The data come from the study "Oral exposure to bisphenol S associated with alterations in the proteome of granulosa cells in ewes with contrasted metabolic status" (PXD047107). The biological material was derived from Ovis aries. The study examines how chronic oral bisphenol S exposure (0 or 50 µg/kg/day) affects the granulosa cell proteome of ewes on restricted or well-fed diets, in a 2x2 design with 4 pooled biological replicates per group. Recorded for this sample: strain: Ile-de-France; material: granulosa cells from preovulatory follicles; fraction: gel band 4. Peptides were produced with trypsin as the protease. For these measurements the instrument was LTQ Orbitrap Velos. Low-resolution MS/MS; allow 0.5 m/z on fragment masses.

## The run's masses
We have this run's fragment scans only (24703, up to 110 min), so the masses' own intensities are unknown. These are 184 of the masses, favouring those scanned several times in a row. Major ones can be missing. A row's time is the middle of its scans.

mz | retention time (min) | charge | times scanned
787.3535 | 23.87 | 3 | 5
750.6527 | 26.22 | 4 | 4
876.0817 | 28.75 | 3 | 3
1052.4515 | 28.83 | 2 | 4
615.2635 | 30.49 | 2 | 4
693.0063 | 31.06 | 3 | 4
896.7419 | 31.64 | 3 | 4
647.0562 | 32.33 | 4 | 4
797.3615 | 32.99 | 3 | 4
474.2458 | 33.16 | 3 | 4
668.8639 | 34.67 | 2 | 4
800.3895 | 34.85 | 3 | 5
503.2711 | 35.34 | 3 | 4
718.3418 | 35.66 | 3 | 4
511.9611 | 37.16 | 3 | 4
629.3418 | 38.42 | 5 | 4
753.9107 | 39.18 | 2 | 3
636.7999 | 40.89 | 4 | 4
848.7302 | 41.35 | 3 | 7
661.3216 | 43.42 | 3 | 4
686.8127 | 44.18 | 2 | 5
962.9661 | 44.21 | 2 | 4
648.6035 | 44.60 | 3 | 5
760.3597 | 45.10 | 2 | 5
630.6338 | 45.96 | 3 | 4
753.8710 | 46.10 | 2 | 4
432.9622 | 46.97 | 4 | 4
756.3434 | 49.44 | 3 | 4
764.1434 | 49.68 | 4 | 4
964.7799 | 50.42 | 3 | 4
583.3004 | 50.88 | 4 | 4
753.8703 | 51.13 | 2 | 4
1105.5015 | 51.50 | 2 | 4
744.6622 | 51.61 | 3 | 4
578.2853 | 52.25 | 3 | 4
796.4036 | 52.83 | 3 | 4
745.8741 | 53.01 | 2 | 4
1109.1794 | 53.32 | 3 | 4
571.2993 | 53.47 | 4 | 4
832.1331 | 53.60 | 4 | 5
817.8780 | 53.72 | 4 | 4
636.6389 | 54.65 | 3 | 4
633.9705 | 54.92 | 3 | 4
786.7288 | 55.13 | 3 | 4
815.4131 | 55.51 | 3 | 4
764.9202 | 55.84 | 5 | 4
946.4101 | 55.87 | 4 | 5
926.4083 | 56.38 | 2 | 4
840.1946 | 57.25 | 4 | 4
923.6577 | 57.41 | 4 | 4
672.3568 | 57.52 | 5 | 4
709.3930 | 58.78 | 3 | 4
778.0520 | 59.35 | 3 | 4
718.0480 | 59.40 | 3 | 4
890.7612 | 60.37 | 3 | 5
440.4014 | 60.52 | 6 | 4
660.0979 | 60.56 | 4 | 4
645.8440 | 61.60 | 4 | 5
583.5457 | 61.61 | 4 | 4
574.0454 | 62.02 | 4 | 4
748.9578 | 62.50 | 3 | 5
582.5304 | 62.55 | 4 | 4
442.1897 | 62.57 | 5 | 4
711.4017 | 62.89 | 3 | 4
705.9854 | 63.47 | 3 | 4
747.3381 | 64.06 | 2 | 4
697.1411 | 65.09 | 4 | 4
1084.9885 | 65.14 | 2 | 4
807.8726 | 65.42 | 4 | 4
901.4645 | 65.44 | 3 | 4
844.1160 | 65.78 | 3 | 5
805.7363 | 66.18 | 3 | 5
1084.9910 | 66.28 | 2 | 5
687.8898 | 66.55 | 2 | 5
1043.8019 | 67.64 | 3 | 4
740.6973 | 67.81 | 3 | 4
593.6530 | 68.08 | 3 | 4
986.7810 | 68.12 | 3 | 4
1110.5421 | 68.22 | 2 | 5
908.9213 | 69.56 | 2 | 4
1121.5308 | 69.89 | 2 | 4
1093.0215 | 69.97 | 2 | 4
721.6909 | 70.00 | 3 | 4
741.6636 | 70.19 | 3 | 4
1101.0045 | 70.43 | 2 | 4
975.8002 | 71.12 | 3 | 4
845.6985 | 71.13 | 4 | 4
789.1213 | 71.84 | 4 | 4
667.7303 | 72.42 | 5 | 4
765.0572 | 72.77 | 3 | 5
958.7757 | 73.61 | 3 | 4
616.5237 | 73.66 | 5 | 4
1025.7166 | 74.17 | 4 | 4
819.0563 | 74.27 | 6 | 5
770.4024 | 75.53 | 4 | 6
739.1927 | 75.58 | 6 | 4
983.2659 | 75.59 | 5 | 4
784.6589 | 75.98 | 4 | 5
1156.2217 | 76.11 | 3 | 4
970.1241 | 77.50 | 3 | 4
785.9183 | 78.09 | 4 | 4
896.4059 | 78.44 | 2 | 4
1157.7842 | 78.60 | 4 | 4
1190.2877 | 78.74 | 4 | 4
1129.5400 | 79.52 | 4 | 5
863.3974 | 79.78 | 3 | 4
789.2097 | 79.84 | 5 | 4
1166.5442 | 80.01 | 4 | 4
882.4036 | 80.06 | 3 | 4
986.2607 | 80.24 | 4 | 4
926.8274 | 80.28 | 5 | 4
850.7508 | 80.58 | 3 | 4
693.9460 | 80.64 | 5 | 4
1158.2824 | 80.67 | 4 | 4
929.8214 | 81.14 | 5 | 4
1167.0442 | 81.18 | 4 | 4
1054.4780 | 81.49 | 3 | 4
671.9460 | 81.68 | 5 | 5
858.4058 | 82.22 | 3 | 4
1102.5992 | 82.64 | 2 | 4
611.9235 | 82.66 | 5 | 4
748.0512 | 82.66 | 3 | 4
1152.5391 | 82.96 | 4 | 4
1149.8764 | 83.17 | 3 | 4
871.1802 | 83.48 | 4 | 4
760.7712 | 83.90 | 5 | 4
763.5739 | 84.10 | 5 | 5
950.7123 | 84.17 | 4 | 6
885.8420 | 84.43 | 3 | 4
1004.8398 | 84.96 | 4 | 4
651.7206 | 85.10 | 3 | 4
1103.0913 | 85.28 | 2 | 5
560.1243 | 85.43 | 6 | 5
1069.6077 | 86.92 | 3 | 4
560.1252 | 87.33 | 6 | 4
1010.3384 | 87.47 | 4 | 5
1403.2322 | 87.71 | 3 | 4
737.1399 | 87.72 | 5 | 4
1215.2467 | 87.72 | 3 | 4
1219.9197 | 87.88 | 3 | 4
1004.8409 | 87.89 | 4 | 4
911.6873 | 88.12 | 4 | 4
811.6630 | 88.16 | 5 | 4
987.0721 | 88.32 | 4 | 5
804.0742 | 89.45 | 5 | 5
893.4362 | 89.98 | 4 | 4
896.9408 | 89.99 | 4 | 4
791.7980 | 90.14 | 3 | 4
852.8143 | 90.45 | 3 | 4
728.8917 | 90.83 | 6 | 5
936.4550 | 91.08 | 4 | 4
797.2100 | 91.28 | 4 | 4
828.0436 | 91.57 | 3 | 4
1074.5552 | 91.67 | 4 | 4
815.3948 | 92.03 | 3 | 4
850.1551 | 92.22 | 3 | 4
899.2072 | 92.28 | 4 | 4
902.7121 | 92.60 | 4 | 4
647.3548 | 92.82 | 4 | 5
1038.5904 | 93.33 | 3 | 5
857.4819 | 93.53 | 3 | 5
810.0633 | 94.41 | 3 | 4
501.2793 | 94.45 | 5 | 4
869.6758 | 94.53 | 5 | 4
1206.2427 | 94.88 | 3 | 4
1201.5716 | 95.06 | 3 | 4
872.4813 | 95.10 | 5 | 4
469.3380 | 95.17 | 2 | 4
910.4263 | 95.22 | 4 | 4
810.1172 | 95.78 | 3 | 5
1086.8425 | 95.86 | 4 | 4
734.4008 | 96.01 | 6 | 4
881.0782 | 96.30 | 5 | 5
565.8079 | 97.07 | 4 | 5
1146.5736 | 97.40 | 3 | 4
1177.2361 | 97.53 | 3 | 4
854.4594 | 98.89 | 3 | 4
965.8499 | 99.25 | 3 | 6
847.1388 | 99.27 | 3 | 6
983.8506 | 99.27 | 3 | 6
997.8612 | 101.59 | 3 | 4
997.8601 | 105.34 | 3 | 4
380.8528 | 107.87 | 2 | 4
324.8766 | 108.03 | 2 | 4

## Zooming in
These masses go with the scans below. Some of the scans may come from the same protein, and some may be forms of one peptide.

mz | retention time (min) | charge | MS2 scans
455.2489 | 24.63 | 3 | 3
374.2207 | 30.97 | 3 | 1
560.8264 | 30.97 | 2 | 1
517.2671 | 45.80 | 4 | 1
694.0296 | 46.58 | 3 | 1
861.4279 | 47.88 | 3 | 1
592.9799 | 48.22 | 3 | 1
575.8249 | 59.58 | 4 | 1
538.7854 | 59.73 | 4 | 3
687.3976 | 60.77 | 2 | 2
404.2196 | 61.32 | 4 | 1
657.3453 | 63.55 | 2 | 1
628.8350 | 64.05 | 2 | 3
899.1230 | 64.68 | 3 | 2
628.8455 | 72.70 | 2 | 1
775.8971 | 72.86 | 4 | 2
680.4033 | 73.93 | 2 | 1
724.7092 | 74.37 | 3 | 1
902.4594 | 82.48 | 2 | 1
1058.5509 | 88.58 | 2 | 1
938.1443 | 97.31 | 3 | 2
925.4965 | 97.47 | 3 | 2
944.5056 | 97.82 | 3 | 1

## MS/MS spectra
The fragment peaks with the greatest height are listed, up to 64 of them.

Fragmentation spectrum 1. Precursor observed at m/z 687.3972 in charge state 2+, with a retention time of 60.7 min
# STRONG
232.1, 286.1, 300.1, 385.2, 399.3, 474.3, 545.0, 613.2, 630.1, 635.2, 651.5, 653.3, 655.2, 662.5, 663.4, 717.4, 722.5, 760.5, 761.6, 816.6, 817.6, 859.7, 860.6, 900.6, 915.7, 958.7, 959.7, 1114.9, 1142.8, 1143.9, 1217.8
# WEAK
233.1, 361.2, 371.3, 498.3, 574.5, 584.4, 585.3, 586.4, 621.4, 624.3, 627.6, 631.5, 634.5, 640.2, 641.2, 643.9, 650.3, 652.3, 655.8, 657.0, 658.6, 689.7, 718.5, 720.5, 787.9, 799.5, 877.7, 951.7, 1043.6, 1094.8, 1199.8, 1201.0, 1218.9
What it could be: {"VGEIVVFRIEGR": "very strong"}
Ion assignments: y2 232.1 | b3 286.1 | y3 361.2 | a4 371.3 | b4 399.3 | y4 474.3 | b5 498.3 | y9^2+ 545.0 | b8 900.6 | b10 1142.8 | b10 isotope 1143.9 | b11 1199.8 | b11 isotope 1201.0 | y10 1217.8 | y10 isotope 1218.9

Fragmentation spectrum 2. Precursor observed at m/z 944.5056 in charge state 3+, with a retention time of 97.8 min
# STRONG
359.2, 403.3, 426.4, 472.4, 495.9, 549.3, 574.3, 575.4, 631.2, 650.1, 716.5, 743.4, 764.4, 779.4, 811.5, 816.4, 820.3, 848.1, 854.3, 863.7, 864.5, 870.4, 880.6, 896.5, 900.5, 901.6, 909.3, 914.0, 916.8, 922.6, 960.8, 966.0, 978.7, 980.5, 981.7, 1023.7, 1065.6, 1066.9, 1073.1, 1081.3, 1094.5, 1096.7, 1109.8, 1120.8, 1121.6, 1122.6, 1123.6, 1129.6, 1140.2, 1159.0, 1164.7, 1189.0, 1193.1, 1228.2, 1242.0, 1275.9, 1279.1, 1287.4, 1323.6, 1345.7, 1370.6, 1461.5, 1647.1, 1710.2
What it could be: {"[Carbamidomethyl]-AGSVPSLAAGLLFGGLAGLGSYQLSQDPK": "weak"}
Ion assignments: y3 359.2 | y5 574.3 | y5 isotope 575.4 | b14^2+ 650.1 | b9 811.5 | y8 978.7 | b11 981.7 | y9 1065.6 | b23^2+ 1073.1 | b12 1094.5 | b24-H2O^2+ 1120.8 | b24^2+ or y23-H2O^2+ 1129.6 | b26-H2O^2+ 1228.2 | b13 1242.0 | y27^2+ 1323.6 | y13-H2O 1345.7 | b19 1710.2

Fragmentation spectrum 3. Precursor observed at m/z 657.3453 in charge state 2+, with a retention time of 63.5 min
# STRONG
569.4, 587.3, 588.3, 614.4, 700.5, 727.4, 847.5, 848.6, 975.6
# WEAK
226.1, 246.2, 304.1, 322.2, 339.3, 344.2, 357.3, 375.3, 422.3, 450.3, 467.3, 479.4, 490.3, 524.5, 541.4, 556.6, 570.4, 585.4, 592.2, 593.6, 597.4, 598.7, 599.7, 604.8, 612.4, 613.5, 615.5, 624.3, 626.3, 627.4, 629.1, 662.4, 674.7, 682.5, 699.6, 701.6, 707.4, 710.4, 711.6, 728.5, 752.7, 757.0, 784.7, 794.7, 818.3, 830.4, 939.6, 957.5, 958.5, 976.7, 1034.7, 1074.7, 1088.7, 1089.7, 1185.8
What it could be: {"[Carbamidomethyl]-APLQFLPDEAR": "strong"}
Ion assignments: b2 226.1 | y2 246.2 | b3 339.3 | y3-H2O 357.3 | y3 375.3 | b4-NH3 450.3 | b4 467.3 | y4 490.3 | y5-H2O 569.4 | y5 587.3 | y5 isotope 588.3 | y10^2+ 593.6 | b5-NH3 597.4 | b5 614.4 | b5 isotope 615.5 | y6-H2O 682.5 | y6 700.5 | y6 isotope 701.6 | b6-NH3 710.4 | b6-NH3 isotope 711.6 | b6 727.4 | b6 isotope 728.5 | y7-NH3 830.4 | y7 847.5 | y7 isotope 848.6 | b8 939.6 | y8-H2O 957.5 | y8-NH3 958.5 | y8 975.6 | y8 isotope 976.7 | y9 1088.7 | y9 isotope 1089.7 | y10 1185.8

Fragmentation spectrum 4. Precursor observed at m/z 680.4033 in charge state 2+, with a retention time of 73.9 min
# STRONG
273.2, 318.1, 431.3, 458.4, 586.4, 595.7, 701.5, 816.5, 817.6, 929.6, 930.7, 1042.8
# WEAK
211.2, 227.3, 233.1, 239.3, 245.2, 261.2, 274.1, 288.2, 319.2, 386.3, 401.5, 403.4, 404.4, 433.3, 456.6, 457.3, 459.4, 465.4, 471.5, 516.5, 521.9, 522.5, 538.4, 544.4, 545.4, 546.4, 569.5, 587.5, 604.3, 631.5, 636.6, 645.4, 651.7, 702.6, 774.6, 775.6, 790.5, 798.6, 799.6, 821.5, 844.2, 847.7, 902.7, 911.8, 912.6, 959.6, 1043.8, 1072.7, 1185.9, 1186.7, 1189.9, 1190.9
What it could be: {"GLFIIDDKGILR": "very strong"}
Ion assignments: y2 288.2 | b3 318.1 | y3 401.5 | a4 403.4 | b4 431.3 | y4 458.4 | y4 isotope 459.4 | y8^2+ 465.4 | a5 516.5 | y9^2+ 521.9 | b5 544.4 | b5 isotope 545.4 | y5-NH3 569.5 | y5 586.4 | y5 isotope 587.5 | y10^2+ 595.7 | y6 701.5 | y6 isotope 702.6 | b7 774.6 | b7 isotope 775.6 | y7-H2O 798.6 | y7-NH3 799.6 | y7 816.5 | y7 isotope 817.6 | y8-NH3 912.6 | y8 929.6 | y8 isotope 930.7 | b9 959.6 | y9 1042.8 | y9 isotope 1043.8 | b10 1072.7

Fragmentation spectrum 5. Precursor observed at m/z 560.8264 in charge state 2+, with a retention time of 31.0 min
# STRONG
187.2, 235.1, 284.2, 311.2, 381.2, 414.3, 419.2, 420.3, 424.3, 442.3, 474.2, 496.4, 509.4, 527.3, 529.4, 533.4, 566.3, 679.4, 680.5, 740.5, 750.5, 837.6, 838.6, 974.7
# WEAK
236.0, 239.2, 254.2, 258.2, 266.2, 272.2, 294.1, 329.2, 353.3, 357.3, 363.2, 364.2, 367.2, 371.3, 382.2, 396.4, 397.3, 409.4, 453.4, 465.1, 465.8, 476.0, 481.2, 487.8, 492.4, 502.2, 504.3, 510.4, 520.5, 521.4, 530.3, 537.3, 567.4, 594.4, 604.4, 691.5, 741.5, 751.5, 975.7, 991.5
What it could be: {"LGISALGKPHQ": "very strong"}
Ion assignments: y2-H2O or b3-H2O 266.2 | y2 or b3 284.2 | b4-H2O 353.3 | y3-H2O 363.2 | b4 371.3 | y3 381.2 | y3 isotope 382.2 | a5 414.3 | y8^2+ or b9^2+ 419.2 | b5-H2O 424.3 | b5 442.3 | y9^2+ 476.0 | y4-NH3 492.4 | y10^2+ 504.3 | y4 509.4 | y4 isotope 510.4 | b6-H2O 537.3 | y5 566.3 | y5 isotope 567.4 | b7-H2O 594.4 | y6 679.4 | y6 isotope 680.5 | b8 740.5 | b8 isotope 741.5 | y7 750.5 | y7 isotope 751.5 | y8 or b9 837.6 | b10 974.7 | b10 isotope 975.7

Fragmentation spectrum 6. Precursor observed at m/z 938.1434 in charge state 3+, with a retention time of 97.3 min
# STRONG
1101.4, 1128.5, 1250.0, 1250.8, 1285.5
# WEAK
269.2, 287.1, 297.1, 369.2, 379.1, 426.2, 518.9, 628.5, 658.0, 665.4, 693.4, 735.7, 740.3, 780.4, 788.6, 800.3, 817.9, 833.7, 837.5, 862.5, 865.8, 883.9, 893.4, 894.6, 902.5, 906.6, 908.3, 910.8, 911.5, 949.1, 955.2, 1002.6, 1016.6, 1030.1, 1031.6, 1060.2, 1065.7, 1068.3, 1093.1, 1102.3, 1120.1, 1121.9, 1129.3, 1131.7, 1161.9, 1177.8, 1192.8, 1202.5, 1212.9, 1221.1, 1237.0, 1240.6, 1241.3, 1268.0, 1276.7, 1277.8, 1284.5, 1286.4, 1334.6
What it could be: unknown

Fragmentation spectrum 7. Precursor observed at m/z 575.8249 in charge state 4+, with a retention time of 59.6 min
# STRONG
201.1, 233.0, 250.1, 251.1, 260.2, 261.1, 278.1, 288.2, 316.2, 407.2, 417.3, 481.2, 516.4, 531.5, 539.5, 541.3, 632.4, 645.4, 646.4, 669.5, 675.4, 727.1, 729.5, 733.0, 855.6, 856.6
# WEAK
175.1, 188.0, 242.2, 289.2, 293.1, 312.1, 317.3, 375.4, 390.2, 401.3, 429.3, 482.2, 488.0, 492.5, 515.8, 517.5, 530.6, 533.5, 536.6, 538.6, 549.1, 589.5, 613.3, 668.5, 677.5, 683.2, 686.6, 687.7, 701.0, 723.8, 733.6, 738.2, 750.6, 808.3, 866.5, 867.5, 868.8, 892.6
What it could be: {"NYEEIAKVEKLKPLEVELR": "very strong"}
Ion assignments: y1 175.1 | a2 250.1 | b2-H2O 260.2 | b2 278.1 | y2 288.2 | b3-NH3 390.2 | b3 407.2 | y3 417.3 | y8^2+ 492.5 | y4 516.4 | y9^2+ 549.1 | y16^3+ or b5-NH3 632.4 | y5 645.4 | y17^3+ 675.4 | y11^2+ 677.5 | y12^2+ 727.1 | y7 855.6 | y7 isotope 856.6

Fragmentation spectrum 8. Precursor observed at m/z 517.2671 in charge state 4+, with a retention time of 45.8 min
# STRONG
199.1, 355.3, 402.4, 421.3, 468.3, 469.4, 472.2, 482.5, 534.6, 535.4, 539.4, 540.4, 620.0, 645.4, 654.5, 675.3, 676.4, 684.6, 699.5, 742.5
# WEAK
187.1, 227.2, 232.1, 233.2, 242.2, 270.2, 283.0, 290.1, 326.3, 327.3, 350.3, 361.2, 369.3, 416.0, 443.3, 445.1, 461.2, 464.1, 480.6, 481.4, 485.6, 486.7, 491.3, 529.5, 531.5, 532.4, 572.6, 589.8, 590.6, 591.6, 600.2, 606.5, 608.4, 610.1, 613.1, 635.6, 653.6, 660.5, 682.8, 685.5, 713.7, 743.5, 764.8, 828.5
What it could be: {"RVVIAC[Carbamidomethyl]EGNPEVPVHFDK": "very strong"}
Ion assignments: b5^2+ 270.2 | b6^2+ 350.3 | b3 355.3 | b8^2+ 443.3 | b4 468.3 | b4 isotope 469.4 | y9^2+ 534.6 | b5 539.4 | b5 isotope 540.4 | y10^2+ 591.6 | y11^2+ 620.0 | y5 645.4 | y12^2+ 684.6 | b6 699.5 | y6 742.5 | y6 isotope 743.5 | b7 828.5

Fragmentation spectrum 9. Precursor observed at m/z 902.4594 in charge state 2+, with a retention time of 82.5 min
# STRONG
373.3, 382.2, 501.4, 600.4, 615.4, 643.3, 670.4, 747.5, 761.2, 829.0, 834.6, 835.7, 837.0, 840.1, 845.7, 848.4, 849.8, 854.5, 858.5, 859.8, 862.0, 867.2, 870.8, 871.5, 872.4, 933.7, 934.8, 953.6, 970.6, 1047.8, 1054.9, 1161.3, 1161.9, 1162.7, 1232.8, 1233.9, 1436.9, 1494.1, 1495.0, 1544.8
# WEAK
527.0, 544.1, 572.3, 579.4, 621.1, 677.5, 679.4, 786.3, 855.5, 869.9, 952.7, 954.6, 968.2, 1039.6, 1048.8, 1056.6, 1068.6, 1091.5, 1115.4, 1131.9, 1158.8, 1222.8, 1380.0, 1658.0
What it could be: {"YM[Oxidation]GGFANNVSFVGALLK": "very strong"}
Ion assignments: y3 373.3 | y5 501.4 | b5 572.3 | y6 600.4 | a6 615.4 | b6 643.3 | y7 747.5 | y8 834.6 | y8 isotope 835.7 | b8-NH3 854.5 | b8-NH3 isotope 855.5 | b8 871.5 | y9 933.7 | b9 970.6 | b10-H2O 1039.6 | y10 1047.8 | y10 isotope 1048.8 | y11 1161.9 | y12 1232.8 | y12 isotope 1233.9 | y13 1380.0 | y14 1436.9 | y15 1494.1 | b15 1544.8 | b16 1658.0

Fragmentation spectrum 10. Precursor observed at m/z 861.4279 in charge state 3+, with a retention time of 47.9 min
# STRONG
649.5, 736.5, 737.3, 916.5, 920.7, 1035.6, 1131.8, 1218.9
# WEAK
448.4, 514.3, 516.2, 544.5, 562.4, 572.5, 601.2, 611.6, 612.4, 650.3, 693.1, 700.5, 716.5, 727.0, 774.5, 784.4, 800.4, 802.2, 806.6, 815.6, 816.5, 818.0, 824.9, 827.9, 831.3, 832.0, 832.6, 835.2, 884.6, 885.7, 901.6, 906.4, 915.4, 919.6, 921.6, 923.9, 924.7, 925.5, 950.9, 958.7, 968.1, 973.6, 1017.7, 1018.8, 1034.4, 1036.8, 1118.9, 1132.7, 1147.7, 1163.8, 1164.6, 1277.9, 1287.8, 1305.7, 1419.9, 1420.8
What it could be: {"VLFRPSDTTNSSNQDALSSNTSLK": "very strong"}
Ion assignments: y4 448.4 | b4 516.2 | y5-H2O 544.5 | y5 562.4 | y6 649.5 | y6 isotope 650.3 | b6 700.5 | y7 736.5 | y7 isotope 737.3 | b14^2+ or y15-H2O^2+ 774.5 | b7 815.6 | b7 isotope 816.5 | b15^2+ 832.0 | y17^2+ 884.6 | b17-H2O^2+ or b17-NH3^2+ 915.4 | b8 916.5 | y9 920.7 | y9 isotope 921.6 | b17^2+ 923.9 | b9 1017.7 | b9 isotope 1018.8 | y20^2+ 1034.4 | y10 1035.6 | b21^2+ 1118.9 | b10 1131.8 | b10 isotope 1132.7 | y11 1163.8 | y11 isotope 1164.6 | b23^2+ or b11 1218.9 | y12 1277.9 | b12-H2O 1287.8 | b12 1305.7 | b13 1419.9 | b13 isotope 1420.8

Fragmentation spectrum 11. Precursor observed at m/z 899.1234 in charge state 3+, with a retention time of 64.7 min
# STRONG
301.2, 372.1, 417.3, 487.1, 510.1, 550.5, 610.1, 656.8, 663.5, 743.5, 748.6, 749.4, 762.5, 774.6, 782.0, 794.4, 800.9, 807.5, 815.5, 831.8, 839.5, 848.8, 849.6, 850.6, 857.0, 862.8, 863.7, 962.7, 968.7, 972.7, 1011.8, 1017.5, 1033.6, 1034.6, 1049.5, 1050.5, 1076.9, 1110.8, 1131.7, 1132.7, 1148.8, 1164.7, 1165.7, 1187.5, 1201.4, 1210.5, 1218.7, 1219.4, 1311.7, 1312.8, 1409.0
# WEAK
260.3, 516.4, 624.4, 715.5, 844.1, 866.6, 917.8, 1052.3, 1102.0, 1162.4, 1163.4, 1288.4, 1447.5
Against scan 10, the neutral mass is about 113.09 Da heavier. Recurring here: scan 10's b4, b7 and b9. Shifted by that mass: scan 10's y6 to 762.5 (y7 here), y7 to 849.6 (y8 here), y9 to 1033.6 (y10 here), y10 to 1148.8 (y11 here).
What it could be: {"VLFRPSDTTNSSNQDALSSNTSLKL": "very strong"}
Ion assignments: y2 260.3 | b4 516.4 | b11^2+ 610.1 | y7 762.5 | b14^2+ 774.6 | b7 815.5 | y8 849.6 | y8 isotope 850.6 | y9 962.7 | b9 1017.5 | y10 1033.6 | y10 isotope 1034.6 | b10 or y11-NH3 1131.7 | y11 1148.8 | b22^2+ 1162.4 | b11 or b23^2+ 1218.7

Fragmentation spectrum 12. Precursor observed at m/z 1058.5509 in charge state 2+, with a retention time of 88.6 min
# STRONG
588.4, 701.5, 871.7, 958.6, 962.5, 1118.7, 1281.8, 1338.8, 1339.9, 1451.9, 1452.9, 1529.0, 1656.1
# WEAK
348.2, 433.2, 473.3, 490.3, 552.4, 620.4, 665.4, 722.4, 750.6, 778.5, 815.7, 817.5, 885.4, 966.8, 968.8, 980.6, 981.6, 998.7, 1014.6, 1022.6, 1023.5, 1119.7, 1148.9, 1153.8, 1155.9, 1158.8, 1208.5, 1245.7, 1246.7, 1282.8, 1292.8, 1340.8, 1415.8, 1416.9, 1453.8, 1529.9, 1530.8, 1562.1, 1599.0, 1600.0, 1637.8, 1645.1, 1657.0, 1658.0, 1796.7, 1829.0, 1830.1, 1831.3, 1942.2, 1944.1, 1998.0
What it could be: {"LAYIGFLGYC[Carbamidomethyl]SGLIDNAIR": "very strong"}
Ion assignments: b3 348.2 | y4 473.3 | a5 490.3 | y5 588.4 | b6 665.4 | y6 701.5 | a7 750.6 | b7 778.5 | b8-H2O 817.5 | y8 871.7 | y16^2+ 885.4 | y9 958.6 | y17^2+ 966.8 | b9-H2O 980.6 | b9 998.7 | y10 1118.7 | y10 isotope 1119.7 | b10 1158.8 | b11 1245.7 | b11 isotope 1246.7 | y11 1281.8 | y11 isotope 1282.8 | y12 1338.8 | y12 isotope 1339.9 | b13 1415.8 | b13 isotope 1416.9 | y13 1451.9 | y13 isotope 1452.9 | b14 1529.0 | b14 isotope 1529.9 | y14 1599.0 | y15-H2O 1637.8 | y15 1656.1 | y15 isotope 1657.0 | b17 1829.0 | b17 isotope 1830.1 | b18 1942.2

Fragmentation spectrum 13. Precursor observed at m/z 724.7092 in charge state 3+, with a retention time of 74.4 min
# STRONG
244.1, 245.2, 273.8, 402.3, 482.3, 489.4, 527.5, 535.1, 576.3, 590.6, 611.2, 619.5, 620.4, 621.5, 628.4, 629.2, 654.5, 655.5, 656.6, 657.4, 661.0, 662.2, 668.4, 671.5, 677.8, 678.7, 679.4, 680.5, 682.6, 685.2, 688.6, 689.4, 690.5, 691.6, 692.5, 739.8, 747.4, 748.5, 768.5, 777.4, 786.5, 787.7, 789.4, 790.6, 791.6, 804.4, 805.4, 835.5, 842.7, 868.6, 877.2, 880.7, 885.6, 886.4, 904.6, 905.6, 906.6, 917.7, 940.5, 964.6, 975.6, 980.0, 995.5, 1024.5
What it could be: {"M[Oxidation]RYVASYLLAALGGNSSPSAK": "strong"}
Ion assignments: y4 402.3 | y5 489.4 | y6 576.3 | b11^2+ 628.4 | b12^2+ 685.2 | y8 747.4 | y8 isotope 748.5 | y16^2+ 768.5 | y9 804.4 | y9 isotope 805.4 | b16^2+ 842.7 | b17-H2O^2+ 877.2 | b17^2+ 886.4

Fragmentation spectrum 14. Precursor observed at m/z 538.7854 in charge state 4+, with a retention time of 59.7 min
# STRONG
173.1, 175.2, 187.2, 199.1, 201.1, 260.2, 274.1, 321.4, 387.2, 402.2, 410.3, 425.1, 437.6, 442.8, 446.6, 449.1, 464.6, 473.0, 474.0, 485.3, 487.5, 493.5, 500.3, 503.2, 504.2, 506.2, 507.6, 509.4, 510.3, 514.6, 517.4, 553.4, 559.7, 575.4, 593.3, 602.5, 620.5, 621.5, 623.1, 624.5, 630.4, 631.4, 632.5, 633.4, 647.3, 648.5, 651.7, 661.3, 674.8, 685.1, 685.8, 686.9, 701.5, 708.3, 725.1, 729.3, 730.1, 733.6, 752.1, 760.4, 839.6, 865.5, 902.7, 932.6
What it could be: no reliable match

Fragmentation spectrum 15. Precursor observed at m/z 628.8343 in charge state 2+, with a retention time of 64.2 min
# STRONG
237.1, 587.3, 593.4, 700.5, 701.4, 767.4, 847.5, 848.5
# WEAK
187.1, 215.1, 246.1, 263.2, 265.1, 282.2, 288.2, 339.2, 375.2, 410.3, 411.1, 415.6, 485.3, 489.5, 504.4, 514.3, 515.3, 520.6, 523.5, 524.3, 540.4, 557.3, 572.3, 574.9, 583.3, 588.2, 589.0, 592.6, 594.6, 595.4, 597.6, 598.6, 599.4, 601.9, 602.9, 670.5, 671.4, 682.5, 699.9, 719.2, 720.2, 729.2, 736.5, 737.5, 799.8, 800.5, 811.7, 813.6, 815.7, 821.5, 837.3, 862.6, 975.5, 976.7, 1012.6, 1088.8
Relative to scan 3, the neutral mass is about 57.02 Da lighter. The peaks in common include scan 3's y2, y3, y5, y6, y7, y8 and y10^2+. Moved by the same mass: scan 3's b3 to 282.2, b4 to 410.3, b5 to 557.3, b6 to 670.5.
What it could be: {"APLQFLPDEAR": "very strong"}
Ion assignments: y2 246.1 | b3 282.2 | y3 375.2 | b4 410.3 | b5-NH3 540.4 | b5 557.3 | y5 587.3 | y5 isotope 588.2 | y10^2+ 593.4 | b6 670.5 | y6 700.5 | y6 isotope 701.4 | b7 767.4 | y7 847.5 | y7 isotope 848.5 | y8 975.5

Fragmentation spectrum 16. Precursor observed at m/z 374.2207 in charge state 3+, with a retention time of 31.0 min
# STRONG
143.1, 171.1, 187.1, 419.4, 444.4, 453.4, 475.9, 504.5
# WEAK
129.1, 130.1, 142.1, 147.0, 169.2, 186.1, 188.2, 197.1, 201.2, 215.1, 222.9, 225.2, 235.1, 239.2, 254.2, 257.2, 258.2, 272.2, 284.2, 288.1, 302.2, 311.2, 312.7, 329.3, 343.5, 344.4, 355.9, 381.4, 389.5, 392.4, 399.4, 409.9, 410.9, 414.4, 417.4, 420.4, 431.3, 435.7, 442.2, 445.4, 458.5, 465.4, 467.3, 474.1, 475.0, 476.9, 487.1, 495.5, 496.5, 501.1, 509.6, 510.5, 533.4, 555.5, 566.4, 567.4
Same neutral mass as scan 5, in a different charge state and at about the same time. Shared peaks include that scan's b5, y5, y9^2+ and y10^2+.
What it could be: {"LGISALGKPHQ": "very strong"}
Ion assignments: a2 143.1 | y1 147.0 | b2 171.1 | b9^2+ or y8^2+ 419.4 | b5 442.2 | y9^2+ 475.9 | y10^2+ 504.5 | y5 566.4 | y5 isotope 567.4

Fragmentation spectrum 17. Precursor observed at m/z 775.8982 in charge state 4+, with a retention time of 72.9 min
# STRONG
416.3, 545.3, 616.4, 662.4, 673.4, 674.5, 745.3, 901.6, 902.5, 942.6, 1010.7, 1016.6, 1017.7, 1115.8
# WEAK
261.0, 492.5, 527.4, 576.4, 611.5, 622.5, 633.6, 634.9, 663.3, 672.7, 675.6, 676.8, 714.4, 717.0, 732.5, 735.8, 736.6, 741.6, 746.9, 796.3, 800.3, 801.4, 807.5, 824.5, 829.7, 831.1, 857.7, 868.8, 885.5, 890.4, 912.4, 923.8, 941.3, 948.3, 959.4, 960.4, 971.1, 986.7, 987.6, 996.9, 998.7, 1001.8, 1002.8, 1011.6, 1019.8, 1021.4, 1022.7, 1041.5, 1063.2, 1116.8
What it could be: unassigned

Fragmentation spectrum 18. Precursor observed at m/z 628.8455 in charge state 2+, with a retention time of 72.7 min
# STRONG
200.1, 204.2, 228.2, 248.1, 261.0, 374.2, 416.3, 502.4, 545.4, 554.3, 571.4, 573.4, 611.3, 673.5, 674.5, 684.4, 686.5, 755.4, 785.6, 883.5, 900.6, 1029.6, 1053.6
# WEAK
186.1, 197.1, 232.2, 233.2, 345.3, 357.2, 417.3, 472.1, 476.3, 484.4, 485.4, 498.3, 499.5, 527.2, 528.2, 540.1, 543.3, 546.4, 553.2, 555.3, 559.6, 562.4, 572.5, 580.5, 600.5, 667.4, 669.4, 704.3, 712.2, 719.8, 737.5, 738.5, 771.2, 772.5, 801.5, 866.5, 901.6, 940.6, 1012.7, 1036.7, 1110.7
What it could be: {"NIEDVIAQGIGK": "very strong"}
Ion assignments: a2 200.1 | y2 204.2 | b2 228.2 | b3 357.2 | y4 374.2 | b4 472.1 | y5-H2O 484.4 | y5-NH3 485.4 | y5 502.4 | a5 543.3 | b5-NH3 554.3 | b5 571.4 | b5 isotope 572.5 | y6 573.4 | b6-NH3 667.4 | y7-NH3 669.4 | b6 684.4 | y7 686.5 | b7-H2O 737.5 | b7-NH3 738.5 | b7 755.4 | y8 785.6 | b8-NH3 866.5 | b8 883.5 | y9 900.6 | y9 isotope 901.6 | b9 940.6 | y10-NH3 1012.7 | y10 1029.6 | b10-NH3 1036.7 | b10 1053.6 | b11 1110.7

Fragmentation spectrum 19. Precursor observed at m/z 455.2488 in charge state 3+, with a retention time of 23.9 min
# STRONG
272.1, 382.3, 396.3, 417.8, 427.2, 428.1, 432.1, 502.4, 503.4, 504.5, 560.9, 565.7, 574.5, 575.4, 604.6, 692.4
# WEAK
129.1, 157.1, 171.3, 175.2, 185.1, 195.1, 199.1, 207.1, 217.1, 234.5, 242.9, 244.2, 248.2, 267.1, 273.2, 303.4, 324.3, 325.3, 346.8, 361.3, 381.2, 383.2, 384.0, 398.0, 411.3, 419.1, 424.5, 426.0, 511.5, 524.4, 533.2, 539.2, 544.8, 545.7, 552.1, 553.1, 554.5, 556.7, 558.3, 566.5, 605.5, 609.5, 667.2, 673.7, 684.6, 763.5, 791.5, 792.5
What it could be: {"[Carbamidomethyl]-VSVAEHSLHLSK": "moderate"}
Ion assignments: a1 or y1-H2O 129.1 | b1 157.1 | y2-NH3 217.1 | b2 244.2 | b4-H2O 396.3 | y7^2+ 411.3 | y9^2+ 511.5 | y10^2+ 560.9 | b10^2+ 565.7 | y11^2+ 604.6 | b11^2+ 609.5 | y6 684.6

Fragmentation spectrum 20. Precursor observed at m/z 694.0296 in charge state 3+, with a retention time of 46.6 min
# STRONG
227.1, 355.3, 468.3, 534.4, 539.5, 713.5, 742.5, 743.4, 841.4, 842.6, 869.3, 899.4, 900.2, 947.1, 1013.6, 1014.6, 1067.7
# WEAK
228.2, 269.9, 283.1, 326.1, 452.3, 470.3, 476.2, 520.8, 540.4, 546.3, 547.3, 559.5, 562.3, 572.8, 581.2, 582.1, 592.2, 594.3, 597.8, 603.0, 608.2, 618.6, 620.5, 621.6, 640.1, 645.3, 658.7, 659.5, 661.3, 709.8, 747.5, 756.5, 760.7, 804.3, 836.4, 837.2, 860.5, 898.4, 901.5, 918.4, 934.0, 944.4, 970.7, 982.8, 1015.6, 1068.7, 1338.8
Relative to scan 8, this peptide measures about 14.03 Da heavier. Recurring here: scan 8's b3, b4, b5, y5, y6 and y9^2+. Shifted by that mass: scan 8's b6 to 713.5, b7 to 842.6.
What it could be: {"RVVIAC[Propionamide]EGNPEVPVHFDK": "strong"}
Ion assignments: b3 355.3 | b4 468.3 | y9^2+ 534.4 | b5 539.5 | b5 isotope 540.4 | y4 546.3 | y5 645.3 | b6 713.5 | y6 742.5 | y6 isotope 743.4 | b15^2+ 836.4 | y7 841.4 | b7 842.6 | b8 899.4 | y8 970.7 | b9 1013.6 | b9 isotope 1014.6 | y9 1067.7 | y9 isotope 1068.7 | b12 1338.8

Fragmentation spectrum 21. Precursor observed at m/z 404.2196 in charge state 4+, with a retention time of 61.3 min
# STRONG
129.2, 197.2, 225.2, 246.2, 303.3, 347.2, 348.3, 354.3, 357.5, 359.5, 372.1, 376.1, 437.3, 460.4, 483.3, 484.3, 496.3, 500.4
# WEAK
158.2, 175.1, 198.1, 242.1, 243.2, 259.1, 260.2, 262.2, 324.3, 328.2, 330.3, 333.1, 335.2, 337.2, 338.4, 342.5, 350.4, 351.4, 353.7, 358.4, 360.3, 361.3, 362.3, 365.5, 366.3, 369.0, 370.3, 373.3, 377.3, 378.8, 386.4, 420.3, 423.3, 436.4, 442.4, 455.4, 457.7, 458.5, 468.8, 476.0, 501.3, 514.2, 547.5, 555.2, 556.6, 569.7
What it could be: {"KIEEIKDFLLTAR with a calcium ion in place of two protons (+37.947 Da); the site is not settled": "strong"}
Ion assignments: y1-NH3 158.2 | y1 175.1 | b2-NH3 225.2 | y2 246.2 | y3 347.2 | y7^2+ 437.3 | y4 460.4 | b4-NH3 483.3 | b4-NH3 isotope 484.3

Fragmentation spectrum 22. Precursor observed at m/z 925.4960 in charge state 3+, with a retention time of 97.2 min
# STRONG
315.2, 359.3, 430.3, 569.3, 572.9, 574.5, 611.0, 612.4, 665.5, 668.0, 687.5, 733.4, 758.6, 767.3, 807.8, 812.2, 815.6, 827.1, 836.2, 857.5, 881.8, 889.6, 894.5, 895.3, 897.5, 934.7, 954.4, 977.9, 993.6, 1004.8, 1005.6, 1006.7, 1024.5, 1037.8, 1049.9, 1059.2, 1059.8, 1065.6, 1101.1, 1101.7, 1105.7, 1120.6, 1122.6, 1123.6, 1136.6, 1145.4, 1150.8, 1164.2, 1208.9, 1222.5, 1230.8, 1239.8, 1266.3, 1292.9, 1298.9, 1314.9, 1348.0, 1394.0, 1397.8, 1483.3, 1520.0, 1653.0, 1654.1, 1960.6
What it could be: {"AGSVPSLAAGLLFGGLAGLGSYQLSQDPK": "strong"}
Ion assignments: b4 315.2 | y3 359.3 | y5 574.5 | b7 612.4 | b8-H2O 665.5 | y6 687.5 | y15-H2O^2+ 758.6 | y15^2+ 767.3 | y7 815.6 | b19^2+ 827.1 | b12 1037.8 | y9 1065.6 | b24^2+ 1101.1 | y10-NH3 1105.7 | y10 1122.6 | y10 isotope 1123.6 | b26^2+ 1208.9 | y25^2+ 1230.8 | b27^2+ 1266.3 | y12 1292.9 | b15 1298.9 | b28^2+ or y27-H2O^2+ 1314.9 | b19 1653.0 | b19 isotope 1654.1

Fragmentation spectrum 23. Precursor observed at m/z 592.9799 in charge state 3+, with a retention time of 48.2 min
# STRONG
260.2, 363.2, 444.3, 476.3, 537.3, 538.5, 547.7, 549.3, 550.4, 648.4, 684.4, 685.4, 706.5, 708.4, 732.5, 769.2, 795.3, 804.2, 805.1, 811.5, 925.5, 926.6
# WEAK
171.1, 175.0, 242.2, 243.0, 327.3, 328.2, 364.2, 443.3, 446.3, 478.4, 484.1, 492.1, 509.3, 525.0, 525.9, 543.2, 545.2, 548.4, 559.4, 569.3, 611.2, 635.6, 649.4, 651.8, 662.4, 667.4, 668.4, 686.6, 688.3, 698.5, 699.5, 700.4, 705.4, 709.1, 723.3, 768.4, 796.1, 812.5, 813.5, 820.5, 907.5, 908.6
What it could be: {"AVANSLKSWNETLTSR": "very strong"}
Ion assignments: b2 171.1 | y1 175.0 | b3 242.2 | y3 363.2 | y3 isotope 364.2 | b5 443.3 | y4 476.3 | y9^2+ 547.7 | b7 684.4 | b7 isotope 685.4 | y6-H2O 688.3 | y6 706.5 | y13^2+ 768.4 | y14^2+ 804.2 | y7 820.5

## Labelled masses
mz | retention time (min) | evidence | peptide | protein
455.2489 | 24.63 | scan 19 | [Carbamidomethyl]-VSVAEHSLHLSK (uncertain) | thioredoxin-dependent peroxiredoxin (A0A6P7DLD5), if the peptide is right
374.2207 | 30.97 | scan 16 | LGISALGKPHQ | p21-activated protein kinase-interacting protein 1 (A0A835ZU13)
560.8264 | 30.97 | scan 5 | LGISALGKPHQ | p21-activated protein kinase-interacting protein 1 (A0A835ZU13)
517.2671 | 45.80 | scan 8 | RVVIAC[Carbamidomethyl]EGNPEVPVHFDK | RNASE4
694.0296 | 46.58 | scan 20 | RVVIAC[Propionamide]EGNPEVPVHFDK | RNASE4
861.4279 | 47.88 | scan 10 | VLFRPSDTTNSSNQDALSSNTSLK | Membrane magnesium transporter (A0A6P3TL79)
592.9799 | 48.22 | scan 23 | AVANSLKSWNETLTSR | ATP5PD
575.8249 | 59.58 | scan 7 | NYEEIAKVEKLKPLEVELR | TMED10
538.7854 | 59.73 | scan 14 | no label | -
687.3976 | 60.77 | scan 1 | VGEIVVFRIEGR | Signal peptidase complex catalytic subunit SEC11 (A0A6P7D3Z6)
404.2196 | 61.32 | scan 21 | KIEEIKDFLLTAR, carrying a calcium ion in place of two protons (+37.947 Da) at an undetermined site | Large ribosomal subunit protein eL38 (A0A836A5Y5)
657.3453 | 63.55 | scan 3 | [Carbamidomethyl]-APLQFLPDEAR | NDUFC2
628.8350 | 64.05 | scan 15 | APLQFLPDEAR | NDUFC2
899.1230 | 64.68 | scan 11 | VLFRPSDTTNSSNQDALSSNTSLKL | Membrane magnesium transporter (A0A6P3TL79)
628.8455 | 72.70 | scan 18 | NIEDVIAQGIGK | Large ribosomal subunit protein P2 (A0A836CV74)
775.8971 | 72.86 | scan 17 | no label | -
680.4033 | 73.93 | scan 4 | GLFIIDDKGILR | thioredoxin-dependent peroxiredoxin (A0A6P7DLD5)
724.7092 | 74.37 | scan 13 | M[Oxidation]RYVASYLLAALGGNSSPSAK | Large ribosomal subunit protein P2 (A0A836CV74)
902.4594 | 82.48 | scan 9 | YM[Oxidation]GGFANNVSFVGALLK | NDUFB3
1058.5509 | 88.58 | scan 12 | LAYIGFLGYC[Carbamidomethyl]SGLIDNAIR | NDUFC2
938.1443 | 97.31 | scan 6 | no label | -
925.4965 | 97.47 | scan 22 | AGSVPSLAAGLLFGGLAGLGSYQLSQDPK | p21-activated protein kinase-interacting protein 1 (A0A835ZU13)
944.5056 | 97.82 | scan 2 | [Carbamidomethyl]-AGSVPSLAAGLLFGGLAGLGSYQLSQDPK (only a guess) | p21-activated protein kinase-interacting protein 1 (A0A835ZU13), if the peptide is right

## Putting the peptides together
- Scans 3, 12 and 15: 2 peptides of NADH:ubiquinone oxidoreductase subunit C2 (NDUFC2, A0AC11ERJ7). These scans cover residues 11-21 and 33-51 of its 122 residues.
- Scans 5, 16 and 22: 2 peptides of p21-activated protein kinase-interacting protein 1 (JEQ12_010795, A0A835ZU13). These scans cover residues 366-394 and 437-447 of its 447 residues. Scan 2 may belong here too.
- Scans 10 and 11: 2 peptides of Membrane magnesium transporter (JEQ12_020350, A0A6P3TL79). These scans cover residues 99-123 of its 131 residues.
- Scans 13 and 18: 2 peptides of Large ribosomal subunit protein P2 (JEQ12_011407, A0A836CV74). These scans cover residues 11-31 and 60-71 of its 125 residues.